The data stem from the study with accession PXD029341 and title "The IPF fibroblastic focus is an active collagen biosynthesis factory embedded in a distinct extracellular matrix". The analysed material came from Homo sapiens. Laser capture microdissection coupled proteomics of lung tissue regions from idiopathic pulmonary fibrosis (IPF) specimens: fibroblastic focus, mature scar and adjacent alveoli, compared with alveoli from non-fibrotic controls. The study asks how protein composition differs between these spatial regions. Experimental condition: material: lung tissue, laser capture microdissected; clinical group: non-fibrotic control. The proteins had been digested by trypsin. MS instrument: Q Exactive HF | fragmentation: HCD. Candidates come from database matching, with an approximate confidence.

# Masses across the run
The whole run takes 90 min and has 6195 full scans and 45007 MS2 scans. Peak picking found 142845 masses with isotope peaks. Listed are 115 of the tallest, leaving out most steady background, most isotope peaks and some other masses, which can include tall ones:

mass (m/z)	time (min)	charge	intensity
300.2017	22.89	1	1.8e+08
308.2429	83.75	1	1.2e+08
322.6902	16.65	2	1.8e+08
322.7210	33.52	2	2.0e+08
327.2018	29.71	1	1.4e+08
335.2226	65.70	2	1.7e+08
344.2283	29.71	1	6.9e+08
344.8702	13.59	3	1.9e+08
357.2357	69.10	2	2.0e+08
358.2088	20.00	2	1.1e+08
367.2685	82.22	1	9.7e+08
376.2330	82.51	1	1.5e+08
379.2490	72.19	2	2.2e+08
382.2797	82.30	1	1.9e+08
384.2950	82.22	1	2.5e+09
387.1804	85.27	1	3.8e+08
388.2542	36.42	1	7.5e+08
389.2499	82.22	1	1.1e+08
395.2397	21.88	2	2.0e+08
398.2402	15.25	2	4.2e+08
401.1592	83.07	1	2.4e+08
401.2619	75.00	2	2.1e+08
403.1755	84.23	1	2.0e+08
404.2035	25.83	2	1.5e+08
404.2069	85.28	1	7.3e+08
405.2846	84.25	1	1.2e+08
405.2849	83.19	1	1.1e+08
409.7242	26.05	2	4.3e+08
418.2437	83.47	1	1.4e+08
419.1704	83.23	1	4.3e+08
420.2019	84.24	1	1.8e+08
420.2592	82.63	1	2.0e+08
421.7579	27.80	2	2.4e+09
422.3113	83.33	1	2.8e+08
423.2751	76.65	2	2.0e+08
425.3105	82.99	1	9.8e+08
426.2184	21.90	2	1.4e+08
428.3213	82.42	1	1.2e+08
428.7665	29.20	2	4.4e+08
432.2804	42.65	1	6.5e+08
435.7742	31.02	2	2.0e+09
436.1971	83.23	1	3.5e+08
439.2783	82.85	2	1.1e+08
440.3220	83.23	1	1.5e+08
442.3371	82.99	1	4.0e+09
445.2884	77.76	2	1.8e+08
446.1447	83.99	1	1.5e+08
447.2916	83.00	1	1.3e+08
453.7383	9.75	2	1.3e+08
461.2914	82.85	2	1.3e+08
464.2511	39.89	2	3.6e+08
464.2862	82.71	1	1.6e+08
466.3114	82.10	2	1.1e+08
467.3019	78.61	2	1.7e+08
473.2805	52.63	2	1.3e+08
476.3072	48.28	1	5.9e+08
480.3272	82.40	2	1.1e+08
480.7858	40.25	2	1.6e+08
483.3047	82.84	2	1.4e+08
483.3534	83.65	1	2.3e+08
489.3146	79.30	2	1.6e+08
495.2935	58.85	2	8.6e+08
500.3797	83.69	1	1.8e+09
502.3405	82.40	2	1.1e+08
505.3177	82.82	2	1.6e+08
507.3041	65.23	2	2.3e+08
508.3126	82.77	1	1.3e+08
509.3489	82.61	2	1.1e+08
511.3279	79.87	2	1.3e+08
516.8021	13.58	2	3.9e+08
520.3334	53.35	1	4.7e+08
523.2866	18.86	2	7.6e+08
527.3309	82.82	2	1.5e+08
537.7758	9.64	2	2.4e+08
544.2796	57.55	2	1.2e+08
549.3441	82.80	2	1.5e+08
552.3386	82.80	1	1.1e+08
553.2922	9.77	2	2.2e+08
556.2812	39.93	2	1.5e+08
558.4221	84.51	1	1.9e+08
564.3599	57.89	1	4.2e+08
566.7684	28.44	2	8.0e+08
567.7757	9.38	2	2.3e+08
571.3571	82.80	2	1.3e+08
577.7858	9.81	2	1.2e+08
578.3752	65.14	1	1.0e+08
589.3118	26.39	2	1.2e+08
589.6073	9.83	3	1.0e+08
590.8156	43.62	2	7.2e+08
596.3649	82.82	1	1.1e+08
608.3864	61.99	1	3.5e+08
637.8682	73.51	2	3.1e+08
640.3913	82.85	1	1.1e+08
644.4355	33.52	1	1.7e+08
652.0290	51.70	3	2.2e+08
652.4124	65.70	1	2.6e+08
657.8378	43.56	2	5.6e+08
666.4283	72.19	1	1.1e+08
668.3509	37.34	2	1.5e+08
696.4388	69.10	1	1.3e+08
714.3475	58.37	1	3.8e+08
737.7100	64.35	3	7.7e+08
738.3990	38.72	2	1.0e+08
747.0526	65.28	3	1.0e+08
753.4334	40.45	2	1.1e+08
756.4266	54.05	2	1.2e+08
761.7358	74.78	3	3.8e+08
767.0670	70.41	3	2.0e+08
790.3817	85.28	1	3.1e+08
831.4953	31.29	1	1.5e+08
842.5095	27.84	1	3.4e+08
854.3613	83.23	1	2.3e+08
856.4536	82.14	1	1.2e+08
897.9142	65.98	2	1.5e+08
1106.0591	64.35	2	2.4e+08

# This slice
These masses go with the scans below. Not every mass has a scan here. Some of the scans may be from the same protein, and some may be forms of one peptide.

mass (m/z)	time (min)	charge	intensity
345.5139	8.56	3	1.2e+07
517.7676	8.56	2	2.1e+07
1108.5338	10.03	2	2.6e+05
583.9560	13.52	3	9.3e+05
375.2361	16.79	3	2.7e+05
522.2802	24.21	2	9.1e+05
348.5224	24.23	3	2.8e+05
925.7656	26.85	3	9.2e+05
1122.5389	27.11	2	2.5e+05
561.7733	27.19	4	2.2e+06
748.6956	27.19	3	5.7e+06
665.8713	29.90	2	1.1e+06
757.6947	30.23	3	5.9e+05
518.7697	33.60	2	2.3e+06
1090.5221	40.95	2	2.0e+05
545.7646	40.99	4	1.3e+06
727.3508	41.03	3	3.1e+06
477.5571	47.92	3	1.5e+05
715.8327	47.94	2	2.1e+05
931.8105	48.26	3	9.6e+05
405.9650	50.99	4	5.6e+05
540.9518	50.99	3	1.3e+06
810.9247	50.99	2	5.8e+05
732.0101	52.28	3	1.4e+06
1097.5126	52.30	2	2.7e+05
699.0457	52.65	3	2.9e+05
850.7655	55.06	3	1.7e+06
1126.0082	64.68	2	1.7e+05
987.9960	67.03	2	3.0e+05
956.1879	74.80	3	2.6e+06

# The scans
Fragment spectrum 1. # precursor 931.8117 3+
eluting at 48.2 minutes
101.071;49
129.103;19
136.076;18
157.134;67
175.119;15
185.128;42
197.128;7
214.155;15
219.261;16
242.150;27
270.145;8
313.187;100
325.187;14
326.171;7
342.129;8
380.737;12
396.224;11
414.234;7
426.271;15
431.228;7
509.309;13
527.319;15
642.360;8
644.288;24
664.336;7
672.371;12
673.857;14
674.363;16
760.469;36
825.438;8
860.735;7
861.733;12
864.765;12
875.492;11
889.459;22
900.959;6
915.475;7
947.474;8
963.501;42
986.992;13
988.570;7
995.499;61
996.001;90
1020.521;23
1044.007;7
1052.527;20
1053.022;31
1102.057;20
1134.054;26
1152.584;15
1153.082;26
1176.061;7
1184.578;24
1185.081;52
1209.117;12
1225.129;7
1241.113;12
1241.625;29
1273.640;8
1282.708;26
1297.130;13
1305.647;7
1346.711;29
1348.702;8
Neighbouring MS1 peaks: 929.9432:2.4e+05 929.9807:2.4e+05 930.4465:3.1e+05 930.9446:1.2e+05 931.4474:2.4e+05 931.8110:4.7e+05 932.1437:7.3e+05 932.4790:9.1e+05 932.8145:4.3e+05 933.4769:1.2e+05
Assigned peaks: 175.119 [y1 +R], 760.469 [y7], 380.737 [y7++], 875.492 [y8 +D], 988.570 [y9 +I], 1346.711 [y12 +PNM(+15.99)], 673.857 [y12++], 889.459 [y16++], 995.499 [y18++ +PD], 1052.527 [y19++ +N], 1134.054 [y20++ +Y], 1184.578 [y21++ +T], 1241.113 [y22++ +L], 185.128 [b2 +AI], 313.187 [b3 +Q], 426.271 [b4 +L], 527.319 [b5 +T], 1282.708 [y12-CH4SO], 963.501 [y18-CH4SO++], 986.992 [y18-NH3++], 1020.521 [y19-CH4SO++], 1102.057 [y20-CH4SO++], 1152.584 [y21-CH4SO++], 1176.061 [y21-NH3++], 1209.117 [y22-CH4SO++], 509.309 [b5-H2O], 672.371 [b6-H2O], 157.134 [a2], 214.155 [internal-IQ-CO], 242.150 [internal-IQ], 342.129 [internal-PDE], 644.288 [internal-PDESSK], 101.071 [imm(Q)], 136.076 [imm(Y)], 674.363 [y12++ isotope], 996.001 [y18++ isotope], 1053.022 [y19++ isotope], 1153.082 [y21-CH4SO++ isotope], 1185.081 [y21++ isotope], 1241.625 [y22++ isotope]
Peptide candidates: {"AIQLTYNPDESSKPNM(+15.99)IDAATLK(+14.02)SR": 0.70, "AIQLTYNPDESSKP(+15.99)NMIDAATLK(+14.02)SR": 0.15}

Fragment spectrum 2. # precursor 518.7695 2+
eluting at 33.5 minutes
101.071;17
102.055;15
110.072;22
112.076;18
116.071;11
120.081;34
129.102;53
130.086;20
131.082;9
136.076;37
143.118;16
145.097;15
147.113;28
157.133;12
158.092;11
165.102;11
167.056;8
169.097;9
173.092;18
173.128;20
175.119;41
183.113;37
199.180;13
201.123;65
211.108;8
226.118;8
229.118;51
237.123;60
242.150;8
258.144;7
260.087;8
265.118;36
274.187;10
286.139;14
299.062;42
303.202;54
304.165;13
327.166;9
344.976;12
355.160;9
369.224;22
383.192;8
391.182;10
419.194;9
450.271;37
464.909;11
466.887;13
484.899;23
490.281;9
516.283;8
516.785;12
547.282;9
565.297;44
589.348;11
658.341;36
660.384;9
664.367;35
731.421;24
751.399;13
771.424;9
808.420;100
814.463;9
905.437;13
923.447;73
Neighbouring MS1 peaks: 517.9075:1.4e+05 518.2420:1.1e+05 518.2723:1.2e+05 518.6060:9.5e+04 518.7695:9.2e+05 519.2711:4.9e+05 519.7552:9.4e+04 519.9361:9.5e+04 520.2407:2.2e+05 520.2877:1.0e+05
Assigned peaks: 147.113 [y1 +K], 303.202 [y2 +K(+27.99)], 450.271 [y3 +F], 565.297 [y4 +D], 664.367 [y5 +V], 751.399 [y6 +S], 808.420 [y7 +G], 923.447 [y8 +D], 229.118 [b2 +LD], 286.139 [b3 +G], 129.102 [y1-H2O], 130.086 [y1-NH3], 547.282 [y4-H2O], 905.437 [y8-H2O], 211.108 [b2-H2O], 355.160 [b4-H2O], 201.123 [a2], 258.144 [a3], 260.087 [internal-DGS], 304.165 [internal-FK(+27.99)], 419.194 [internal-DFK(+27.99)], 120.081 [imm(F)]
Peptide candidates: {"LDGSVDFK(+27.99)K": 0.90}

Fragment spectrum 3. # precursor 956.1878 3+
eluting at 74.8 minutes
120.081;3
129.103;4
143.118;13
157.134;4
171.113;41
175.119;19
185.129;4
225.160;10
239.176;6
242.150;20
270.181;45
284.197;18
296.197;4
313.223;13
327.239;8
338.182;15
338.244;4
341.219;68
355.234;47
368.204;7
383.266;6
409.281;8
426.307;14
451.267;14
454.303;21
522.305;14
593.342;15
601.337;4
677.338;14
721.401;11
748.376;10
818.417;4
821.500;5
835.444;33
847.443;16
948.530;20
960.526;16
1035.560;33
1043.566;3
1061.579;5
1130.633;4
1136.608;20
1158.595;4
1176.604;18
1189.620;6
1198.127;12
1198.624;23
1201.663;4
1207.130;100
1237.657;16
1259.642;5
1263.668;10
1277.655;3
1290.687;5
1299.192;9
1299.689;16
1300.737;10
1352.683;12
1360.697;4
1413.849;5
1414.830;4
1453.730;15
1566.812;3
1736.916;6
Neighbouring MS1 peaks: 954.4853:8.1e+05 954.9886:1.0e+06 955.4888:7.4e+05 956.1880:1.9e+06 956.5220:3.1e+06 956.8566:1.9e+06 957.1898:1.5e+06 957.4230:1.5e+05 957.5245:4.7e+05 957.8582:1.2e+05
Assigned peaks: 175.119 [y1 +R], 338.182 [y2 +Y], 451.267 [y3 +L], 522.305 [y4 +A], 593.342 [y5 +A], 721.401 [y6 +Q], 835.444 [y7 +N], 948.530 [y8 +L], 1035.560 [y9 +S], 1136.608 [y10 +T], 1237.657 [y11 +T], 1352.683 [y12 +D], 1453.730 [y13 +T], 1566.812 [y14 +L], 1736.916 [y16 +AV], 1158.595 [y21++], 1207.130 [y22++ +P], 1263.668 [y23++ +I], 1299.192 [y24++ +A], 171.113 [b2 +VA], 270.181 [b3 +V], 341.219 [b4 +A], 454.303 [b5 +I], 821.500 [b8 +PNR], 1130.633 [b11 +PPD], 1201.663 [b12 +A], 601.337 [b12++], 1300.737 [b13 +V], 818.417 [y7-NH3], 1198.127 [y22-H2O++], 1198.624 [y22-NH3++], 1290.687 [y24-NH3++], 143.118 [a2], 313.223 [a4], 426.307 [a5], 157.134 [internal-AI-CO], 185.129 [internal-AI], 242.150 [internal-AVA], 284.197 [internal-VAI], 355.234 [internal-AVAI], 368.204 [internal-PNR], 677.338 [internal-PNRPPD], 1299.689 [y24++ isotope]
Peptide candidates: {"VAVAIPNRPPDAVLTDTTSLNQAALYR": 0.99}

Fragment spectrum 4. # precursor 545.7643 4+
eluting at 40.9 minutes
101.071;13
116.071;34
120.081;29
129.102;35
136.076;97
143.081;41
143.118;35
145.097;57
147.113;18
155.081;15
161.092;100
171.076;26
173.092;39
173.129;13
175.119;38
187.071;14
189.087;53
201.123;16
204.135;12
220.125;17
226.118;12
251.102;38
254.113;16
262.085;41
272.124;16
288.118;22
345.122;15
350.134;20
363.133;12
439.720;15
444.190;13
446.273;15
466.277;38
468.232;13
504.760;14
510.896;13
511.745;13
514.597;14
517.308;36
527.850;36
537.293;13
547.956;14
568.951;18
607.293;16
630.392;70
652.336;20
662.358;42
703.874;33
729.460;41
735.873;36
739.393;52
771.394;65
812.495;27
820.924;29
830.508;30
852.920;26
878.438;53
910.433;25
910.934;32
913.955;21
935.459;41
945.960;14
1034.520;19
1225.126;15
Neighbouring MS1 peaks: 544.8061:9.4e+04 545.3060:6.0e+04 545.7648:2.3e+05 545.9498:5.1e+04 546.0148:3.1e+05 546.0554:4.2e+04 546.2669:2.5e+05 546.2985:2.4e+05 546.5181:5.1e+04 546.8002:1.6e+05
Assigned peaks: 175.119 [y1 +R], 466.277 [y3 +KY], 652.336 [y5 +AD], 878.438 [y7 +PE], 439.720 [y7++], 935.459 [y8 +G], 468.232 [y8++], 1034.520 [y9 +V], 662.358 [y11++ +FK(+14.02)], 735.873 [y12++ +M(+15.99)], 771.394 [y13++ +A], 514.597 [y13+++], 852.920 [y14++ +Y], 568.951 [y14+++], 910.433 [y15++ +D], 607.293 [y15+++], 945.960 [y16++ +A], 189.087 [b2 +TS], 703.874 [y12-CH4SO++], 739.393 [y13-CH4SO++], 820.924 [y14-CH4SO++], 913.955 [y16-CH4SO++], 171.076 [b2-H2O], 272.124 [b3-H2O], 161.092 [a2], 145.097 [internal-TA-CO], 155.081 [internal-GP], 173.092 [internal-TA], 187.071 [internal-AD], 288.118 [internal-TAD], 350.134 [internal-ADY], 446.273 [internal-FK(+14.02)VG], 120.081 [imm(F)], 136.076 [imm(Y)], 910.934 [y15++ isotope]
Peptide candidates: {"TSTADYAM(+15.99)FK(+14.02)VGPEADKYR": 0.85}

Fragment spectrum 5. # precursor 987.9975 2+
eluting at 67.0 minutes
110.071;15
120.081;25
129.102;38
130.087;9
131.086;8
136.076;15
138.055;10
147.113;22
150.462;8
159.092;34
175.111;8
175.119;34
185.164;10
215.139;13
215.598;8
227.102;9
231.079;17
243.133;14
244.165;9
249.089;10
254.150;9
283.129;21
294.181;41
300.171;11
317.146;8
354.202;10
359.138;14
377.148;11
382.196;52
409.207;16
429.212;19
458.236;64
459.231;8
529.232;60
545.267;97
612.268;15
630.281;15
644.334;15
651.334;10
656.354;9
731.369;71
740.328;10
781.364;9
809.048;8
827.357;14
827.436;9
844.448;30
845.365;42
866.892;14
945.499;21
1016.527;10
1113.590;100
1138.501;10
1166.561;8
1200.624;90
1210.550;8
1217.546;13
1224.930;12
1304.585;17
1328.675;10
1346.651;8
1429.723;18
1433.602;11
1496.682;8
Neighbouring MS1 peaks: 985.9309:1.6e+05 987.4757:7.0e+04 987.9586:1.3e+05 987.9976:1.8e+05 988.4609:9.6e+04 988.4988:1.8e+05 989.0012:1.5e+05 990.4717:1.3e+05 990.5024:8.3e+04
Assigned peaks: 175.119 [y1 +R], 458.236 [y4 +PGE], 545.267 [y5 +S], 644.334 [y6 +V], 731.369 [y7 +S], 844.448 [y8 +L], 945.499 [y9 +T], 1016.527 [y10 +A], 1113.590 [y11 +P], 1200.624 [y12 +S], 1328.675 [y13 +Q], 1429.723 [y14 +T], 827.436 [y8-NH3], 845.365 [b8-NH3], 215.139 [internal-TL], 231.079 [internal-M(+15.99)T-H2O], 243.133 [internal-EI], 249.089 [internal-M(+15.99)T], 317.146 [internal-TQS], 359.138 [internal-M(+15.99)TQ-H2O], 377.148 [internal-M(+15.99)TQ]
Peptide candidates: {"GEIVM(+15.99)TQSPATLSVSPGER": 0.99}

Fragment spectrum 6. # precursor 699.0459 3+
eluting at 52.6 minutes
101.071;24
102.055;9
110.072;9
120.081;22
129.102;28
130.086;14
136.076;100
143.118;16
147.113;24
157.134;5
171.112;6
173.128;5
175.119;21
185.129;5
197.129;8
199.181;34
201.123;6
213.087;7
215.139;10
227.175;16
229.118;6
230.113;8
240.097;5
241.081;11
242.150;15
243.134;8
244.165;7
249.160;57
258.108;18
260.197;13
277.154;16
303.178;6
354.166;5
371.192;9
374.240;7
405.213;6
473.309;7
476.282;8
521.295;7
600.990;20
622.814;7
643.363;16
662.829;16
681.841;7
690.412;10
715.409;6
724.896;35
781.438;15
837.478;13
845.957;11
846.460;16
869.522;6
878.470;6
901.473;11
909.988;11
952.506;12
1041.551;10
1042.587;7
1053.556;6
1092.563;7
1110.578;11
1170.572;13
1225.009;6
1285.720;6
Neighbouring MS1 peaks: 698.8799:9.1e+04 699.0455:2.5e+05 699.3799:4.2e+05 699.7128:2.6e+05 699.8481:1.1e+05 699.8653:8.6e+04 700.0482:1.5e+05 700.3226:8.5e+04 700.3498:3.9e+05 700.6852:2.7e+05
Assigned peaks: 147.113 [y1 +K], 260.197 [y2 +L], 374.240 [y3 +N], 473.309 [y4 +V], 1285.720 [y11], 643.363 [y11++], 724.896 [y12++ +Y], 781.438 [y13++ +I], 845.957 [y14++ +E], 909.988 [y15++ +Q], 277.154 [b2 +YL], 405.213 [b3 +Q], 129.102 [y1-H2O], 130.086 [y1-NH3], 901.473 [y15-NH3++], 249.160 [a2], 371.192 [internal-LQE], 101.071 [imm(Q)], 102.055 [imm(E)], 136.076 [imm(Y)], 846.460 [y14++ isotope]
Peptide candidates: {"YLQEIYNSNNQK(+14.02)IVNLK": 0.80}

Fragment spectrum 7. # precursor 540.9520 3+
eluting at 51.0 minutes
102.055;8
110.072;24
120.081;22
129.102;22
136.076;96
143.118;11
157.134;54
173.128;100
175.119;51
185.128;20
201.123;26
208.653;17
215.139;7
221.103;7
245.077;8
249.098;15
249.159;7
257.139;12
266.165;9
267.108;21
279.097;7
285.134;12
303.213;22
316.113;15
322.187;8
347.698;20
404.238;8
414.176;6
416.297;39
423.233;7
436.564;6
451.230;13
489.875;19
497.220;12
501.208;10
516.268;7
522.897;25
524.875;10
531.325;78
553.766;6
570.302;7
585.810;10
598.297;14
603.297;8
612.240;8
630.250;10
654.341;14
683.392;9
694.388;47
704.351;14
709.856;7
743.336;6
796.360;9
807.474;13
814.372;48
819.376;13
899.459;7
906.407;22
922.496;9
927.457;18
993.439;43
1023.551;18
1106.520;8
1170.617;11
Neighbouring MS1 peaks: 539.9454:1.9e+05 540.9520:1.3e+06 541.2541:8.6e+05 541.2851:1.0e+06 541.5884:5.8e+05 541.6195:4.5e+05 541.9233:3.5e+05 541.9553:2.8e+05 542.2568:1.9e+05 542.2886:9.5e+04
Assigned peaks: 175.119 [y1 +R], 303.213 [y2 +K], 416.297 [y3 +I], 208.653 [y3++], 531.325 [y4 +D], 266.165 [y4++], 694.388 [y5 +Y], 347.698 [y5++], 807.474 [y6 +L], 404.238 [y6++], 922.496 [y7 +D], 1023.551 [y8 +T], 1170.617 [y9 +F], 585.810 [y9++], 654.341 [y10++ +H], 436.564 [y10+++], 185.128 [b2 +AL], 451.230 [b4 +EH], 598.297 [b5 +F], 814.372 [b7 +TD], 927.457 [b8 +L], 709.856 [y11-H2O++], 796.360 [b7-H2O], 157.134 [a2], 423.233 [a4], 570.302 [a5], 899.459 [a8], 249.098 [internal-EH-H2O], 257.139 [internal-HF-CO], 267.108 [internal-EH], 279.097 [internal-YD], 285.134 [internal-HF], 414.176 [internal-EHF], 501.208 [internal-HFTD], 102.055 [imm(E)], 110.072 [imm(H)], 120.081 [imm(F)], 136.076 [imm(Y)]
Peptide candidates: {"ALEHFTDLYDIKR": 0.99}

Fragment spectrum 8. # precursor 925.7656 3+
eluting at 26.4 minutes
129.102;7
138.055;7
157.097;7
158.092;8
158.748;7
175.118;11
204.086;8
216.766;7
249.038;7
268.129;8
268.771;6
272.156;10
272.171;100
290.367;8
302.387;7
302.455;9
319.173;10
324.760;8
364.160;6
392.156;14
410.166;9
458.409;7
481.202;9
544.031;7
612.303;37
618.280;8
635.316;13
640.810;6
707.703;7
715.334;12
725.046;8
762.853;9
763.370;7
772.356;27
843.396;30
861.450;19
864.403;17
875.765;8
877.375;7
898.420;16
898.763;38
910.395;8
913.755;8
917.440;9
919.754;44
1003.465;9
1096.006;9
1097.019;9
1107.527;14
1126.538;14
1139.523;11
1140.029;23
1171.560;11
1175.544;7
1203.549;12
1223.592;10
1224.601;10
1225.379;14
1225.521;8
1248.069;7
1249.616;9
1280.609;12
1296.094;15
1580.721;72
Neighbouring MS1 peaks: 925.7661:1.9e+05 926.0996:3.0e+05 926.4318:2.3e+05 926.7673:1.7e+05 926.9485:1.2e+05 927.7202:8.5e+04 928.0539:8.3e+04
Assigned peaks: 175.118 [y1 +R], 319.173 [y3 +SG], 618.280 [y6 +P(+15.99)GE], 715.334 [y7 +P], 772.356 [y8 +G], 843.396 [y9 +A], 1126.538 [y12 +P(+15.99)GL], 1223.592 [y13 +P], 612.303 [y13++], 1280.609 [y14 +G], 640.810 [y14++], 762.853 [y16++ +PM(+15.99)], 1096.006 [y23++], 1139.523 [y24++ +S], 1203.549 [y26++ +GA], 910.395 [b20++], 1107.527 [y24-CH4SO++], 1171.560 [y26-CH4SO++], 410.166 [b5-NH3], 481.202 [b6-NH3], 158.092 [a2], 919.754 [precursor-H2O+++], 268.129 [internal-GPP(+15.99)], 1140.029 [y24++ isotope], 1224.601 [y13 isotope]
Peptide candidates: {"QGPSGASGERGPP(+15.99)GPM(+15.99)GPP(+15.99)GLAGPP(+15.99)GESGR": 0.20, "QGPSGASGERGPP(+15.99)GP(+15.99)MGPP(+15.99)GLAGPP(+15.99)GESGR": 0.15}

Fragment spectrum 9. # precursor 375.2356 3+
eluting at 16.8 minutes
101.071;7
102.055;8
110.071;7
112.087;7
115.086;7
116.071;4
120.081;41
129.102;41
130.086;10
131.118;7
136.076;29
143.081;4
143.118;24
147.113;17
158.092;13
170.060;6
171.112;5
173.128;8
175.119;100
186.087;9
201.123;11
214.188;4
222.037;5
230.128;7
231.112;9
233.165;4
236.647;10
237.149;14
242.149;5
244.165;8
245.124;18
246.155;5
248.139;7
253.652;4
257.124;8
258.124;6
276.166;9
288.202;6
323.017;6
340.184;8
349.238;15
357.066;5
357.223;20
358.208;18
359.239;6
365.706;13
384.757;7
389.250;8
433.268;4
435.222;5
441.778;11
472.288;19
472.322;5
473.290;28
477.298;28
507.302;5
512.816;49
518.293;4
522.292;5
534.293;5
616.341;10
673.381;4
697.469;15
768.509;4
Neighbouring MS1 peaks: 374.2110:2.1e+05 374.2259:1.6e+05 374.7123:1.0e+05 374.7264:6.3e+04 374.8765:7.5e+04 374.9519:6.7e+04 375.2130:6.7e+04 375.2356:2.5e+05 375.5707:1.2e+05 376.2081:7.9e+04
Assigned peaks: 175.119 [y1 +R], 288.202 [y2 +L], 697.469 [y6], 349.238 [y6++], 768.509 [y7 +A], 384.757 [y7++], 441.778 [y8++ +N], 477.298 [y9++ +A], 512.816 [y10++ +A], 171.112 [b2 +VA], 242.149 [b3 +A], 158.092 [y1-NH3], 433.268 [y8-NH3++], 143.118 [a2], 257.124 [internal-AAN], 112.087 [imm(R-NH3)]
Peptide candidates: {"VAANAPK(+14.02)GILR": 0.40}

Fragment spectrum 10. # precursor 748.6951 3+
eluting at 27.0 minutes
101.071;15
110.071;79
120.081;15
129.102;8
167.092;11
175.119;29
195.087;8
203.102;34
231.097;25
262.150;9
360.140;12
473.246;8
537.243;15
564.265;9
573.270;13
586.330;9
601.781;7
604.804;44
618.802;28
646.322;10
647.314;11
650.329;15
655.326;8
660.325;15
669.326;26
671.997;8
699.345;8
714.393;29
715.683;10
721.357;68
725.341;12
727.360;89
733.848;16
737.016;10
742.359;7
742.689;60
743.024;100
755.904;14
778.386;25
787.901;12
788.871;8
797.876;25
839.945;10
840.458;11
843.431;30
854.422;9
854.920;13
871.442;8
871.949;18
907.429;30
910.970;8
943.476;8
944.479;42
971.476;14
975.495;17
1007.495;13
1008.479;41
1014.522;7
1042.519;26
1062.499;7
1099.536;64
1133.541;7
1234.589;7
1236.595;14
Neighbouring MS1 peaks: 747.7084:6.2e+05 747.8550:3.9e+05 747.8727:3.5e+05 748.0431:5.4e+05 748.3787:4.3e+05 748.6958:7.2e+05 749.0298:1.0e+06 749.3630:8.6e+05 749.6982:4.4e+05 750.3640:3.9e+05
Assigned peaks: 175.119 [y1 +R], 262.150 [y2 +S], 537.243 [y4 +QM(+15.99)], 650.329 [y5 +L], 778.386 [y6 +Q], 907.429 [y7 +E], 1008.479 [y8 +T], 573.270 [y9++ +H], 601.781 [y10++ +G], 1007.495 [y17++], 671.997 [y17+++], 231.097 [b2 +TE], 360.140 [b3 +E], 971.476 [b8], 1042.519 [b9 +A], 1099.536 [b10 +G], 1236.595 [b11 +H], 618.802 [b11++], 669.326 [b12++ +T], 733.848 [b13++ +E], 797.876 [b14++ +Q], 854.422 [b15++ +L], 473.246 [y4-CH4SO], 586.330 [y5-CH4SO], 714.393 [y6-CH4SO], 843.431 [y7-CH4SO], 944.479 [y8-CH4SO], 564.265 [y9-H2O++], 975.495 [y17-CH4SO++], 660.325 [b12-H2O++], 788.871 [b14-H2O++], 203.102 [a2], 1014.522 [a9], 727.360 [precursor-CH4SO+++], 742.689 [precursor-H2O+++], 743.024 [precursor-NH3+++], 167.092 [internal-GH-CO], 195.087 [internal-GH], 101.071 [imm(Q)], 110.071 [imm(H)], 854.920 [b15++ isotope]
Peptide candidates: {"TEELNREVAGHTEQLQM(+15.99)SR": 0.99}

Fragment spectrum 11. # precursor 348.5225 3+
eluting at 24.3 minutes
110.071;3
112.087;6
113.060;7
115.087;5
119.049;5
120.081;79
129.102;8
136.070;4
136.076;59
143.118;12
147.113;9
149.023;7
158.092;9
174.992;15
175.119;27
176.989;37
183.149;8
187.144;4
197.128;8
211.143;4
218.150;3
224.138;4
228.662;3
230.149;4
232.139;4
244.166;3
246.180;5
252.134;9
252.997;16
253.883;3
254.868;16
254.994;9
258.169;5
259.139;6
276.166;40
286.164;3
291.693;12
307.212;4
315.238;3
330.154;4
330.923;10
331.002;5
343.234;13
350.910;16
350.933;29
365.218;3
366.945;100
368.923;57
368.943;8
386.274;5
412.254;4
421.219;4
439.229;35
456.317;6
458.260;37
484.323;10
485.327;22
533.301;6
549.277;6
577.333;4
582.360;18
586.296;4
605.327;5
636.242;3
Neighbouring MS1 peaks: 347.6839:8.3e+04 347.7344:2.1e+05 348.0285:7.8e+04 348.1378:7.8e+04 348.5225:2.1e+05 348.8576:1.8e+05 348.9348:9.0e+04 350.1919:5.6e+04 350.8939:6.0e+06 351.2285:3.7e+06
Assigned peaks: 175.119 [y1 +R], 276.166 [y2 +T], 439.229 [y3 +Y], 586.296 [y4 +F], 230.149 [b2 +K(+14.02)S], 343.234 [b3 +L], 458.260 [b4 +D], 605.327 [b5 +F], 158.092 [y1-NH3], 259.139 [y2-NH3], 421.219 [y3-H2O], 315.238 [a3], 577.333 [a5], 112.087 [imm(R-NH3)], 120.081 [imm(F)], 136.076 [imm(Y)]
Peptide candidates: {"K(+14.02)SLDFYTR": 0.90}

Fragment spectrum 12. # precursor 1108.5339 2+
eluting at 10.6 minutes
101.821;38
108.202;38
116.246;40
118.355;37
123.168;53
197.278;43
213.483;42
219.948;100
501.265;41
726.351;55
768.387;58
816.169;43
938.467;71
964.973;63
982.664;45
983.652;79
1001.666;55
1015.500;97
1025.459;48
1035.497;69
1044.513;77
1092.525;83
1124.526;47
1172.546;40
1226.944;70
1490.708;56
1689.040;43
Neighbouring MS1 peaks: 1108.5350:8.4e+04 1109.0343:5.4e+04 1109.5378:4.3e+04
Assigned peaks: 501.265 [y5], 768.387 [y8 +PP(+15.99)G], 938.467 [y10 +P(+15.99)G], 1035.497 [y11 +P], 1092.525 [y12 +G], 1490.708 [y16], 964.973 [y21++], 1015.500 [y22++ +T], 726.351 [b8], 1025.459 [b11 +P(+15.99)GE], 1124.526 [b12 +V]
Peptide candidates: {"GETGPAGRP(+15.99)GEVGPP(+15.99)GPP(+15.99)GPAGEK": 0.35}

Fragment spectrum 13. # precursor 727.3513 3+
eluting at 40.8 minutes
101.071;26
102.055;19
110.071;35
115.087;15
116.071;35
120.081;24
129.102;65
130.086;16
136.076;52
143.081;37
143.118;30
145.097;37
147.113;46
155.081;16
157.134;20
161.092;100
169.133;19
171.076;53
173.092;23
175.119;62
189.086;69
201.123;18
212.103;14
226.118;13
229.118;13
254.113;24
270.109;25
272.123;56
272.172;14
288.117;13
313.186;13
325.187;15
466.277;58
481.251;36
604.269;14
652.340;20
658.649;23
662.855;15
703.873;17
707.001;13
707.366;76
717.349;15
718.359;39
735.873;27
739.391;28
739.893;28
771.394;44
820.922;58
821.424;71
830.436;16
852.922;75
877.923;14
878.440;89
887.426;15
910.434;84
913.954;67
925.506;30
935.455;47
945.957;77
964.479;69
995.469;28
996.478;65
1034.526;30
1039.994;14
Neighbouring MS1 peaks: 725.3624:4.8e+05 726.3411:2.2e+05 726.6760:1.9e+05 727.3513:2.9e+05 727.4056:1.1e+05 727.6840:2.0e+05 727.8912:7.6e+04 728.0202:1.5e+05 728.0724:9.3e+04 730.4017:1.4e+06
Same neutral mass as scan 4, in a different charge state and at about the same time. Shared peaks include that scan's y7, y8, y9, y12++, y13++, y14++, y15++ and y16++.
Assigned peaks: 175.119 [y1 +R], 466.277 [y3 +KY], 652.340 [y5 +AD], 878.440 [y7 +PE], 935.455 [y8 +G], 1034.526 [y9 +V], 735.873 [y12++ +M(+15.99)FK(+14.02)], 771.394 [y13++ +A], 852.922 [y14++ +Y], 910.434 [y15++ +D], 945.957 [y16++ +A], 996.478 [y17++ +T], 1039.994 [y18++ +S], 189.086 [b2 +TS], 703.873 [y12-CH4SO++], 739.391 [y13-CH4SO++], 820.922 [y14-CH4SO++], 913.954 [y16-CH4SO++], 964.479 [y17-CH4SO++], 171.076 [b2-H2O], 272.123 [b3-H2O], 161.092 [a2], 145.097 [internal-TA-CO], 155.081 [internal-GP], 173.092 [internal-TA], 270.109 [internal-TAD-H2O], 288.117 [internal-TAD], 102.055 [imm(E)], 120.081 [imm(F)], 136.076 [imm(Y)], 739.893 [y13-CH4SO++ isotope], 821.424 [y14-CH4SO++ isotope]
Peptide candidates: {"TSTADYAM(+15.99)FK(+14.02)VGPEADKYR": 0.90}

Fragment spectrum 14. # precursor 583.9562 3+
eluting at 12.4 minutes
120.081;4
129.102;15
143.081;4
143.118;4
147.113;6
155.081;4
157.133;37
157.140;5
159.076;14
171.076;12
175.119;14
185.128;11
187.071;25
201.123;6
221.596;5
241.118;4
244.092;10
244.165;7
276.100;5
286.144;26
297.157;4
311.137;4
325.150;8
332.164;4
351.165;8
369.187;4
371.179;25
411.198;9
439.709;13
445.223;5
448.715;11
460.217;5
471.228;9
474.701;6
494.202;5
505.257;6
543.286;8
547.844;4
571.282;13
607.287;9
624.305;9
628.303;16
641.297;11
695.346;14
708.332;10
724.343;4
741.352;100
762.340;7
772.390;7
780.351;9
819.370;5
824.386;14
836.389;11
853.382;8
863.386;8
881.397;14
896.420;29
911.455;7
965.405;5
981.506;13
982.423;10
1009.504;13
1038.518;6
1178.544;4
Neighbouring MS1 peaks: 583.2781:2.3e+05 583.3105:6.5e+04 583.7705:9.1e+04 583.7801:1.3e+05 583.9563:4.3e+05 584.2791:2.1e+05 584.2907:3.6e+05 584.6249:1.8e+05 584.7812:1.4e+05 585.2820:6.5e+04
Assigned peaks: 175.119 [y1 +R], 571.282 [y5], 286.144 [y5++], 628.303 [y6 +G], 741.352 [y7 +P(+15.99)], 371.179 [y7++], 911.455 [y9 +GL], 471.228 [b5], 641.297 [b7 +P(+15.99)G], 896.420 [b10 +PTG], 448.715 [b10++], 1009.504 [b11 +L], 505.257 [b11++], 695.346 [b15++], 724.343 [y15-H2O++], 411.198 [b9-H2O++], 439.709 [b10-H2O++], 981.506 [a11], 143.081 [internal-P(+15.99)G-CO], 155.081 [internal-GP], 159.076 [internal-TG], 171.076 [internal-P(+15.99)G], 187.071 [internal-GE], 325.150 [internal-GPP(+15.99)G]
Peptide candidates: {"GARGEP(+15.99)GPTGLP(+15.99)GPP(+15.99)GER": 0.70}

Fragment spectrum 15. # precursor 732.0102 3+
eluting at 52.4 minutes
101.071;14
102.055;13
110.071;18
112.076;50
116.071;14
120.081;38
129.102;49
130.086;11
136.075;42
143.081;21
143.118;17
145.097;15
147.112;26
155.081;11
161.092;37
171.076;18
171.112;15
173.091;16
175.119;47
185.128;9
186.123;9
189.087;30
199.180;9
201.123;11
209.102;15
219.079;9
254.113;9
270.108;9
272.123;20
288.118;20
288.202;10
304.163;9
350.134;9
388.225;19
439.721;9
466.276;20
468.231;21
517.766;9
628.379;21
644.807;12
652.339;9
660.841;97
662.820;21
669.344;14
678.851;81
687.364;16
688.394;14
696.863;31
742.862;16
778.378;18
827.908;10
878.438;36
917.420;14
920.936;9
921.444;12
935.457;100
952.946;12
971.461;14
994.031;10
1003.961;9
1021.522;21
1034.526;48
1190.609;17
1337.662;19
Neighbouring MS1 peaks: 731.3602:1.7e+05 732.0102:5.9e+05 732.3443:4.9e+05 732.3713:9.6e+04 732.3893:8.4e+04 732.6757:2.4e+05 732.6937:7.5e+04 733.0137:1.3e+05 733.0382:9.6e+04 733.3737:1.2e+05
Relative to scan 13, this peptide measures about 13.98 Da heavier. Recurring here: scan 13's b2, y1, y3, y5, y7, y8 and y9. Moved by the same mass, divided by the ion's charge: that scan's y12++ to 742.862, y13++ to 778.378, y15++ to 917.420, y16++ to 952.946.
Assigned peaks: 175.119 [y1 +R], 466.276 [y3 +KY], 652.339 [y5 +AD], 878.438 [y7 +PE], 439.721 [y7++], 935.457 [y8 +G], 468.231 [y8++], 1034.526 [y9 +V], 517.766 [y9++], 1190.609 [y10 +K(+27.99)], 669.344 [y11++ +F], 742.862 [y12++ +M(+15.99)], 778.378 [y13++ +A], 917.420 [y15++ +DY], 952.946 [y16++ +A], 189.087 [b2 +TS], 171.076 [b2-H2O], 272.123 [b3-H2O], 161.092 [a2], 145.097 [internal-TA-CO], 155.081 [internal-GP], 173.091 [internal-TA], 219.079 [internal-AM(+15.99)], 270.108 [internal-TAD-H2O], 288.118 [internal-TAD], 304.163 [internal-FK(+27.99)], 350.134 [internal-ADY], 102.055 [imm(E)], 120.081 [imm(F)], 136.075 [imm(Y)]
Peptide candidates: {"TSTADYAM(+15.99)FK(+27.99)VGPEADKYR": 0.90}

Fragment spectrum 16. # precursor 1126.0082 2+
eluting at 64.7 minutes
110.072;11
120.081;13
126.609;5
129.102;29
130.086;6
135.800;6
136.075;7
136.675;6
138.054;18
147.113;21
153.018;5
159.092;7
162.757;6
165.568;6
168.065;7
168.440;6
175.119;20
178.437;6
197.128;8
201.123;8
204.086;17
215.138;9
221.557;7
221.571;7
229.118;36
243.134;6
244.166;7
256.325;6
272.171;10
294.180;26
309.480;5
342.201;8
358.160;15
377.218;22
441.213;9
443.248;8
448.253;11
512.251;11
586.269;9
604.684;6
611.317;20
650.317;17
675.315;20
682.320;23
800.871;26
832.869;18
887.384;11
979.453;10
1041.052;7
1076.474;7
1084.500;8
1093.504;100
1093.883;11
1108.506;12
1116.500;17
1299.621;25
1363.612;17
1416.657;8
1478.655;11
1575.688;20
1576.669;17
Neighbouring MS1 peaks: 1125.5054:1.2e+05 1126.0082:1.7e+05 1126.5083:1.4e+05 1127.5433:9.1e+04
Assigned peaks: 147.113 [y1 +K], 294.180 [y2 +F], 441.213 [y3 +M(+15.99)], 512.251 [y4 +A], 675.315 [y5 +Y], 682.320 [y12++], 1478.655 [y13 +N(+0.98)], 832.869 [y14++ +W], 229.118 [b2 +VE], 342.201 [b3 +L], 586.269 [b5 +ED], 887.384 [b7 +WN(+0.98)], 1575.688 [b14], 129.102 [y1-H2O], 130.086 [y1-NH3], 377.218 [y3-CH4SO], 448.253 [y4-CH4SO], 611.317 [y5-CH4SO], 1299.621 [y12-CH4SO], 650.317 [y12-CH4SO++], 800.871 [y14-CH4SO++], 201.123 [a2], 1093.504 [precursor-CH4SO++], 1116.500 [precursor-H2O++], 358.160 [internal-LED], 120.081 [imm(F)], 136.075 [imm(Y)], 159.092 [imm(W)]
Peptide candidates: {"VELEDWN(+0.98)GRTSTADYAM(+15.99)FK selected as M+1": 0.90}

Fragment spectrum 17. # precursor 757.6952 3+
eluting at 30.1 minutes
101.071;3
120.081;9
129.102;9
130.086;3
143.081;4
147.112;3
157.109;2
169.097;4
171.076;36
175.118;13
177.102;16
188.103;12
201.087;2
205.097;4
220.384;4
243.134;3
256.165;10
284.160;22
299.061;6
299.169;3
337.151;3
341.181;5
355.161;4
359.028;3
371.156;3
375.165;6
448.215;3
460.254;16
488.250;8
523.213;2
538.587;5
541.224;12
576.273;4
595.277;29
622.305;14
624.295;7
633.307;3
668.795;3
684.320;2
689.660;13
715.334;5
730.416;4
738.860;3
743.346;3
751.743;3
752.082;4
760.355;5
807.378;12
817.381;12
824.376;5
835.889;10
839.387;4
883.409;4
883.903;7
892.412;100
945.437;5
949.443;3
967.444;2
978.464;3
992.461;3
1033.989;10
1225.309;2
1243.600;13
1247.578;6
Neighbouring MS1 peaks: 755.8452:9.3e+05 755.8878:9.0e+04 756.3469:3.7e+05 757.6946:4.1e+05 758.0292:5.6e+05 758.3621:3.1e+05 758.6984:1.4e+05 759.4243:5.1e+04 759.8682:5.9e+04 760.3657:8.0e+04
Assigned peaks: 175.118 [y1 +R], 448.215 [y4 +SGE], 576.273 [y6 +GA], 760.355 [y8 +PS], 817.381 [y9 +G], 945.437 [y10 +Q], 1243.600 [y13 +P(+15.99)GK], 622.305 [y13++], 715.334 [y15++ +GE], 807.378 [y17++ +PS], 835.889 [y18++ +G], 892.412 [y19++ +P(+15.99)], 1033.989 [y22++ +P(+15.99)GL], 689.660 [y22+++], 205.097 [b2 +GF], 375.165 [b4 +P(+15.99)G], 488.250 [b5 +L], 157.109 [y1-H2O], 883.409 [y19-H2O++], 883.903 [y19-NH3++], 177.102 [a2], 460.254 [a5], 143.081 [internal-P(+15.99)G-CO], 171.076 [internal-P(+15.99)G], 284.160 [internal-P(+15.99)GL], 299.169 [internal-P(+15.99)GK], 341.181 [internal-GLP(+15.99)G], 355.161 [internal-P(+15.99)GPS], 371.156 [internal-PSGE], 541.224 [internal-P(+15.99)GPSGE], 101.071 [imm(Q)], 120.081 [imm(F)]
Peptide candidates: {"GFP(+15.99)GLP(+15.99)GPSGEP(+15.99)GKQGPSGASGER": 0.75}

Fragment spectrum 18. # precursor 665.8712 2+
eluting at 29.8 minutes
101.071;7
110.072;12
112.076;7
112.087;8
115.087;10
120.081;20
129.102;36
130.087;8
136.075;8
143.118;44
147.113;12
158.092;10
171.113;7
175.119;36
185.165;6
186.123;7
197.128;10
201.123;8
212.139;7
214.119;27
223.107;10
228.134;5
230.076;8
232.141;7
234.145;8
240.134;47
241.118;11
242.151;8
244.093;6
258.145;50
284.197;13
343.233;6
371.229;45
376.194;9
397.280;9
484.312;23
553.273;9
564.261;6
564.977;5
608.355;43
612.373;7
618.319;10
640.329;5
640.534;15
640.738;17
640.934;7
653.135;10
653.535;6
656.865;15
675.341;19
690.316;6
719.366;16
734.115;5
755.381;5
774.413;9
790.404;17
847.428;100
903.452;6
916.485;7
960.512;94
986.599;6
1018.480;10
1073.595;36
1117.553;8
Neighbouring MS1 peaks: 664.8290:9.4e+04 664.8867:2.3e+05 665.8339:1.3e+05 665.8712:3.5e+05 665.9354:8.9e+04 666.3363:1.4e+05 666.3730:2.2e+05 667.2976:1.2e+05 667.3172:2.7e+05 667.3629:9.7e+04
Assigned peaks: none
Peptide candidates: no confident match

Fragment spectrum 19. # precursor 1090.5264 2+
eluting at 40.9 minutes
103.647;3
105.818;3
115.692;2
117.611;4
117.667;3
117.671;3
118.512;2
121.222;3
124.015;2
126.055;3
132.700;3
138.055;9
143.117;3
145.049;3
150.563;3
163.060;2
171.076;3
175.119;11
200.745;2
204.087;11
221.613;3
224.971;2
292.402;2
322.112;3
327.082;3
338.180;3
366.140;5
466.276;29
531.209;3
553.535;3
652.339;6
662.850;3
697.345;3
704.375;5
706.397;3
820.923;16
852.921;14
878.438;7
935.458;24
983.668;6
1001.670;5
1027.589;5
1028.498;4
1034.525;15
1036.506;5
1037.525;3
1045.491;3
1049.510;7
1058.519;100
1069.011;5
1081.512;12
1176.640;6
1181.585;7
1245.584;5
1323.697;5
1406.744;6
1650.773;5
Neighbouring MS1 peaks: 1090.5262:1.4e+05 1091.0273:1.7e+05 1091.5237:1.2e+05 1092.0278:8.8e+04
The same neutral mass as scan 13, in a different charge state and at about the same time. Recurring here: scan 13's y1, y3, y5, y7, y8, y9 and y14++.
Assigned peaks: 175.119 [y1 +R], 338.180 [y2 +Y], 466.276 [y3 +K], 652.339 [y5 +AD], 878.438 [y7 +PE], 935.458 [y8 +G], 1034.525 [y9 +V], 1176.640 [y10 +K(+14.02)], 1323.697 [y11 +F], 852.921 [y14++ +YAM(+15.99)], 1245.584 [b11], 1406.744 [y12-CH4SO], 820.923 [y14-CH4SO++], 171.076 [b2-H2O], 1181.585 [b11-CH4SO], 1058.519 [precursor-CH4SO++], 1081.512 [precursor-H2O++]
Peptide candidates: {"TSTADYAM(+15.99)FK(+14.02)VGPEADKYR": 0.90}

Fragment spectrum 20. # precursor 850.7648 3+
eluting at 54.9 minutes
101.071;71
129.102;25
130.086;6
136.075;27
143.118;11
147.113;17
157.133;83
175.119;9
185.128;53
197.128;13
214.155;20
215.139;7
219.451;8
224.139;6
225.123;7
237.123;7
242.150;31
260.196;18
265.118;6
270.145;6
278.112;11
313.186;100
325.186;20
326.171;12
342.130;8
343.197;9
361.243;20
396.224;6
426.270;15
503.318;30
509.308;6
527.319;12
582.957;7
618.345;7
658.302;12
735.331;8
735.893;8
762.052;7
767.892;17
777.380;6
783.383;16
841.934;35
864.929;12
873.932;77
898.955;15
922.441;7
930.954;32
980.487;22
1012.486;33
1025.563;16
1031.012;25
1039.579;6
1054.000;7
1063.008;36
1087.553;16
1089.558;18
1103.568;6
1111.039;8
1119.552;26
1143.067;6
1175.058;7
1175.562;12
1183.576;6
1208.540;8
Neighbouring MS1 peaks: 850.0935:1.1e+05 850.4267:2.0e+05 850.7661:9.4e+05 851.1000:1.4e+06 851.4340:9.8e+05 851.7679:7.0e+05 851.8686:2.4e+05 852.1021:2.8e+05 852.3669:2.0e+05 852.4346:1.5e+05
Assigned peaks: 147.113 [y1 +K], 260.196 [y2 +L], 361.243 [y3 +T], 503.318 [y5 +AA], 618.345 [y6 +D], 1089.558 [y10], 767.892 [y14++], 873.932 [y16++ +PD], 930.954 [y17++ +N], 1012.486 [y18++ +Y], 1063.008 [y19++ +T], 1119.552 [y20++ +L], 1183.576 [y21++ +Q], 185.128 [b2 +AI], 313.186 [b3 +Q], 426.270 [b4 +L], 527.319 [b5 +T], 129.102 [y1-H2O], 130.086 [y1-NH3], 1025.563 [y10-CH4SO], 735.893 [y14-CH4SO++], 841.934 [y16-CH4SO++], 864.929 [y16-H2O++], 898.955 [y17-CH4SO++], 922.441 [y17-NH3++], 980.487 [y18-CH4SO++], 1031.012 [y19-CH4SO++], 1054.000 [y19-H2O++], 1087.553 [y20-CH4SO++], 1111.039 [y20-NH3++], 1175.058 [y21-NH3++], 509.308 [b5-H2O], 157.133 [a2], 197.128 [internal-LT-H2O], 214.155 [internal-IQ-CO], 215.139 [internal-LT], 237.123 [internal-TY-CO], 242.150 [internal-IQ], 265.118 [internal-TY], 278.112 [internal-YN], 325.186 [internal-QLT-H2O], 342.130 [internal-PDE], 343.197 [internal-QLT], 658.302 [internal-PDESSK(+14.02)], 101.071 [imm(Q)], 136.075 [imm(Y)], 1175.562 [y21-NH3++ isotope]
Peptide candidates: {"AIQLTYNPDESSK(+14.02)PNM(+15.99)IDAATLK": 0.60, "AIQLTYNPDE(+14.02)SSKPNM(+15.99)IDAATLK": 0.10, "AIQLTYNPDESSK(+14.02)P(+15.99)NMIDAATLK": 0.10}

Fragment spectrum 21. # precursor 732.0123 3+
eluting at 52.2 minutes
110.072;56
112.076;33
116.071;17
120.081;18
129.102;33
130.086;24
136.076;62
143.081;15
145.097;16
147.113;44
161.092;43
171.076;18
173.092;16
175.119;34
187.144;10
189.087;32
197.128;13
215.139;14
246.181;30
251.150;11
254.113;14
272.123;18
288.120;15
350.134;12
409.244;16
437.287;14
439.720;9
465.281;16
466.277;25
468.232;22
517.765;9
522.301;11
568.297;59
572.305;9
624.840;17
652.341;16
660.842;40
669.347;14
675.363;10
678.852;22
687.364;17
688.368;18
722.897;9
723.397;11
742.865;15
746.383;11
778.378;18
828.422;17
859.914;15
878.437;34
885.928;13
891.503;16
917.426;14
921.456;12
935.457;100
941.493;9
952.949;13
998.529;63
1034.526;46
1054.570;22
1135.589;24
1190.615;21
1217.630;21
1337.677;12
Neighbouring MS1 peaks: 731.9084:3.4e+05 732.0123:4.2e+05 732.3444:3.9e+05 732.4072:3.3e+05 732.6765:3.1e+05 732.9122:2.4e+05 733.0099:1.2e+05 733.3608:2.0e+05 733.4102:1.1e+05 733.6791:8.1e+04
The same precursor as scan 15 and at about the same time. Recurring here: that scan's y9, y9++, y10, y11++, y12++, y13++, y15++ and y16++.
Assigned peaks: 175.119 [y1 +R], 466.277 [y3 +KY], 652.341 [y5 +AD], 878.437 [y7 +PE], 439.720 [y7++], 935.457 [y8 +G], 468.232 [y8++], 1034.526 [y9 +V], 517.765 [y9++], 1190.615 [y10 +K(+27.99)], 1337.677 [y11 +F], 669.347 [y11++], 742.865 [y12++ +M(+15.99)], 778.378 [y13++ +A], 859.914 [y14++ +Y], 917.426 [y15++ +D], 952.949 [y16++ +A], 189.087 [b2 +TS], 746.383 [y13-CH4SO++], 171.076 [b2-H2O], 272.123 [b3-H2O], 161.092 [a2], 145.097 [internal-TA-CO], 173.092 [internal-TA], 288.120 [internal-TAD], 350.134 [internal-ADY], 120.081 [imm(F)], 136.076 [imm(Y)]
Peptide candidates: {"TSTADYAM(+15.99)FK(+27.99)VGPEADKYR": 0.90}

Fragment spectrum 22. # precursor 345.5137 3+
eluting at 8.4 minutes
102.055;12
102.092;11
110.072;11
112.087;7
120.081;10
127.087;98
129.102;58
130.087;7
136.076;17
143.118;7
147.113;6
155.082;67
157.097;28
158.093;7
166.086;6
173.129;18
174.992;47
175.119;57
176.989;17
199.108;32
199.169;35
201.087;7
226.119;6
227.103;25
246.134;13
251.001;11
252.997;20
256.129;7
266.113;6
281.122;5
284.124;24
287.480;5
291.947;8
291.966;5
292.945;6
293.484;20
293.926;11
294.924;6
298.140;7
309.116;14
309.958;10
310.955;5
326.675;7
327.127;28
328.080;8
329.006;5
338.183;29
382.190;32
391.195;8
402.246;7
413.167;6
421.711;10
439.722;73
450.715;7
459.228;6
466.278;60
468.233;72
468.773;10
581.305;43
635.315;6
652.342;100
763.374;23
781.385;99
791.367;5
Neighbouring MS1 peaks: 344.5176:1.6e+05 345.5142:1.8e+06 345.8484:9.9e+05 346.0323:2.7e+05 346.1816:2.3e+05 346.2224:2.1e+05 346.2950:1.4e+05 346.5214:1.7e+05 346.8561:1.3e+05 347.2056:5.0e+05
Relative to scan 4, this peptide measures about 1145.51 Da lighter. The peaks in common include scan 4's y1, y3, y5, y7++ and y8++.
Assigned peaks: 175.119 [y1 +R], 338.183 [y2 +Y], 466.278 [y3 +K], 581.305 [y4 +D], 652.342 [y5 +A], 326.675 [y5++], 781.385 [y6 +E], 391.195 [y6++], 439.722 [y7++ +P], 293.484 [y7+++], 468.233 [y8++ +G], 157.097 [b2 +VG], 158.093 [y1-NH3], 635.315 [y5-NH3], 763.374 [y6-H2O], 382.190 [y6-H2O++], 459.228 [y8-H2O++], 129.102 [a2], 127.087 [internal-GP-CO], 155.082 [internal-GP], 199.108 [internal-PE-CO], 201.087 [internal-EA], 227.103 [internal-PE], 266.113 [internal-GPE-H2O], 284.124 [internal-GPE], 298.140 [internal-PEA], 413.167 [internal-PEAD], 102.055 [imm(E)], 112.087 [imm(R-NH3)], 136.076 [imm(Y)]
Peptide candidates: {"VGPEADKYR": 0.99}

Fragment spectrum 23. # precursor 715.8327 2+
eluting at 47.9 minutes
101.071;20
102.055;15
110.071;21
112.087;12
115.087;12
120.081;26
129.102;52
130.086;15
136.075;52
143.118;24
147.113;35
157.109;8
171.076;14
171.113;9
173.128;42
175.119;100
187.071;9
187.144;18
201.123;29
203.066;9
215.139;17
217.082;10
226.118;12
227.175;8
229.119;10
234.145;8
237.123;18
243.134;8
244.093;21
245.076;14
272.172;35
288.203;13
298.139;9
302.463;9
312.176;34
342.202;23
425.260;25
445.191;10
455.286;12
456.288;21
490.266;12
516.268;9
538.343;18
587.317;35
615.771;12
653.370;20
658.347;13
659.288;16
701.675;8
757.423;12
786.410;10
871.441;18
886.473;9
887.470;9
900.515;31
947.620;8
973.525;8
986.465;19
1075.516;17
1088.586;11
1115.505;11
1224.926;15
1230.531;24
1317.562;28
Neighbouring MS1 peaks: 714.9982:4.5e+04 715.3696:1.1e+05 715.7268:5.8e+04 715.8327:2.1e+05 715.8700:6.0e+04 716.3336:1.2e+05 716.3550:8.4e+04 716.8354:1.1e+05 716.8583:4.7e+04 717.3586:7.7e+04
Assigned peaks: 175.119 [y1 +R], 312.176 [y2 +H], 425.260 [y3 +I], 538.343 [y4 +I], 653.370 [y5 +D], 871.441 [y6 +W(+31.99)], 986.465 [y7 +D], 1115.505 [y8 +E], 1230.531 [y9 +D], 615.771 [y9++], 1317.562 [y10 +S], 659.288 [y10++], 201.123 [b2 +IS], 445.191 [b4 +DE], 157.109 [y1-H2O], 298.139 [b3-H2O], 173.128 [a2], 342.202 [internal-DII], 102.055 [imm(E)], 110.071 [imm(H)], 112.087 [imm(R-NH3)]
Peptide candidates: {"ISDEDW(+31.99)DIIHR": 0.90}

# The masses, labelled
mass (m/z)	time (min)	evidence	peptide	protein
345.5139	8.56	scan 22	VGPEADKYR	FGG
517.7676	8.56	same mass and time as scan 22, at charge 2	VGPEADKYR	FGG
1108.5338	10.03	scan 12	GETGPAGRP(+15.99)GEVGPP(+15.99)GPP(+15.99)GPAGEK (only a guess)	COL1A1, if the peptide is right
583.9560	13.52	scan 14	GARGEP(+15.99)GPTGLP(+15.99)GPP(+15.99)GER (uncertain)	COL1A1, if the peptide is right
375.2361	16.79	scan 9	VAANAPK(+14.02)GILR (only a guess)	CLTC, if the peptide is right
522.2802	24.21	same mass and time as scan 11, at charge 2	K(+14.02)SLDFYTR	GLO1
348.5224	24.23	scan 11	K(+14.02)SLDFYTR	GLO1
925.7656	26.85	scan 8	QGPSGASGERGPP(+15.99)GPM(+15.99)GPP(+15.99)GLAGPP(+15.99)GESGR (only a guess)	COL1A1, if the peptide is right
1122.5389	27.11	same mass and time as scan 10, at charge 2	TEELNREVAGHTEQLQM(+15.99)SR	KRT19 (or a close relative)
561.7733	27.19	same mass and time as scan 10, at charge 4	TEELNREVAGHTEQLQM(+15.99)SR	KRT19 (or a close relative)
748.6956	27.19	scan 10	TEELNREVAGHTEQLQM(+15.99)SR	KRT19 (or a close relative)
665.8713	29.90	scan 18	unknown	-
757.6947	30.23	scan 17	GFP(+15.99)GLP(+15.99)GPSGEP(+15.99)GKQGPSGASGER (uncertain)	COL1A1, if the peptide is right
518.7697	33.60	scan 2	LDGSVDFK(+27.99)K	FGG
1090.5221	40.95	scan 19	TSTADYAM(+15.99)FK(+14.02)VGPEADKYR	FGG
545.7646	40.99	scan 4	TSTADYAM(+15.99)FK(+14.02)VGPEADKYR	FGG
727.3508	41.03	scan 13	TSTADYAM(+15.99)FK(+14.02)VGPEADKYR	FGG
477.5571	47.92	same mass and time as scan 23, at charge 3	ISDEDW(+31.99)DIIHR	HSD17B4
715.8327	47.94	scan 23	ISDEDW(+31.99)DIIHR	HSD17B4
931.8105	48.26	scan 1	AIQLTYNPDESSKPNM(+15.99)IDAATLK(+14.02)SR (uncertain)	FGG, if the peptide is right
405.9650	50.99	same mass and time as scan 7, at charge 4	ALEHFTDLYDIKR	CLTC
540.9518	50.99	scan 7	ALEHFTDLYDIKR	CLTC
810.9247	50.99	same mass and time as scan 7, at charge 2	ALEHFTDLYDIKR	CLTC
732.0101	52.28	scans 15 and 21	TSTADYAM(+15.99)FK(+27.99)VGPEADKYR	FGG
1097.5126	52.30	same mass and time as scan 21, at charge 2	TSTADYAM(+15.99)FK(+27.99)VGPEADKYR	FGG
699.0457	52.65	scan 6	YLQEIYNSNNQK(+14.02)IVNLK (uncertain)	FGG, if the peptide is right
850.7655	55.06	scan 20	AIQLTYNPDESSK(+14.02)PNM(+15.99)IDAATLK (site uncertain)	FGG
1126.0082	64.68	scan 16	VELEDWN(+0.98)GRTSTADYAM(+15.99)FK selected as M+1	FGG
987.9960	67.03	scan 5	GEIVM(+15.99)TQSPATLSVSPGER	IGKV3-15 (or a close relative)
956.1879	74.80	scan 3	VAVAIPNRPPDAVLTDTTSLNQAALYR	HSD17B4

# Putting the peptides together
- Scans 2, 4, 13, 15, 16, 19, 20, 21 and 22: 5 peptides of Fibrinogen gamma chain (FGG, P02679). These scans cover residues 89-111, 224-232 and 274-301 of its 453 residues. Scans 1 and 6 may belong here too.
- Scans 3 and 23: 2 peptides of Peroxisomal multifunctional enzyme type 2 (HSD17B4, P51659). These scans cover residues 111-121 and 480-506 of its 736 residues.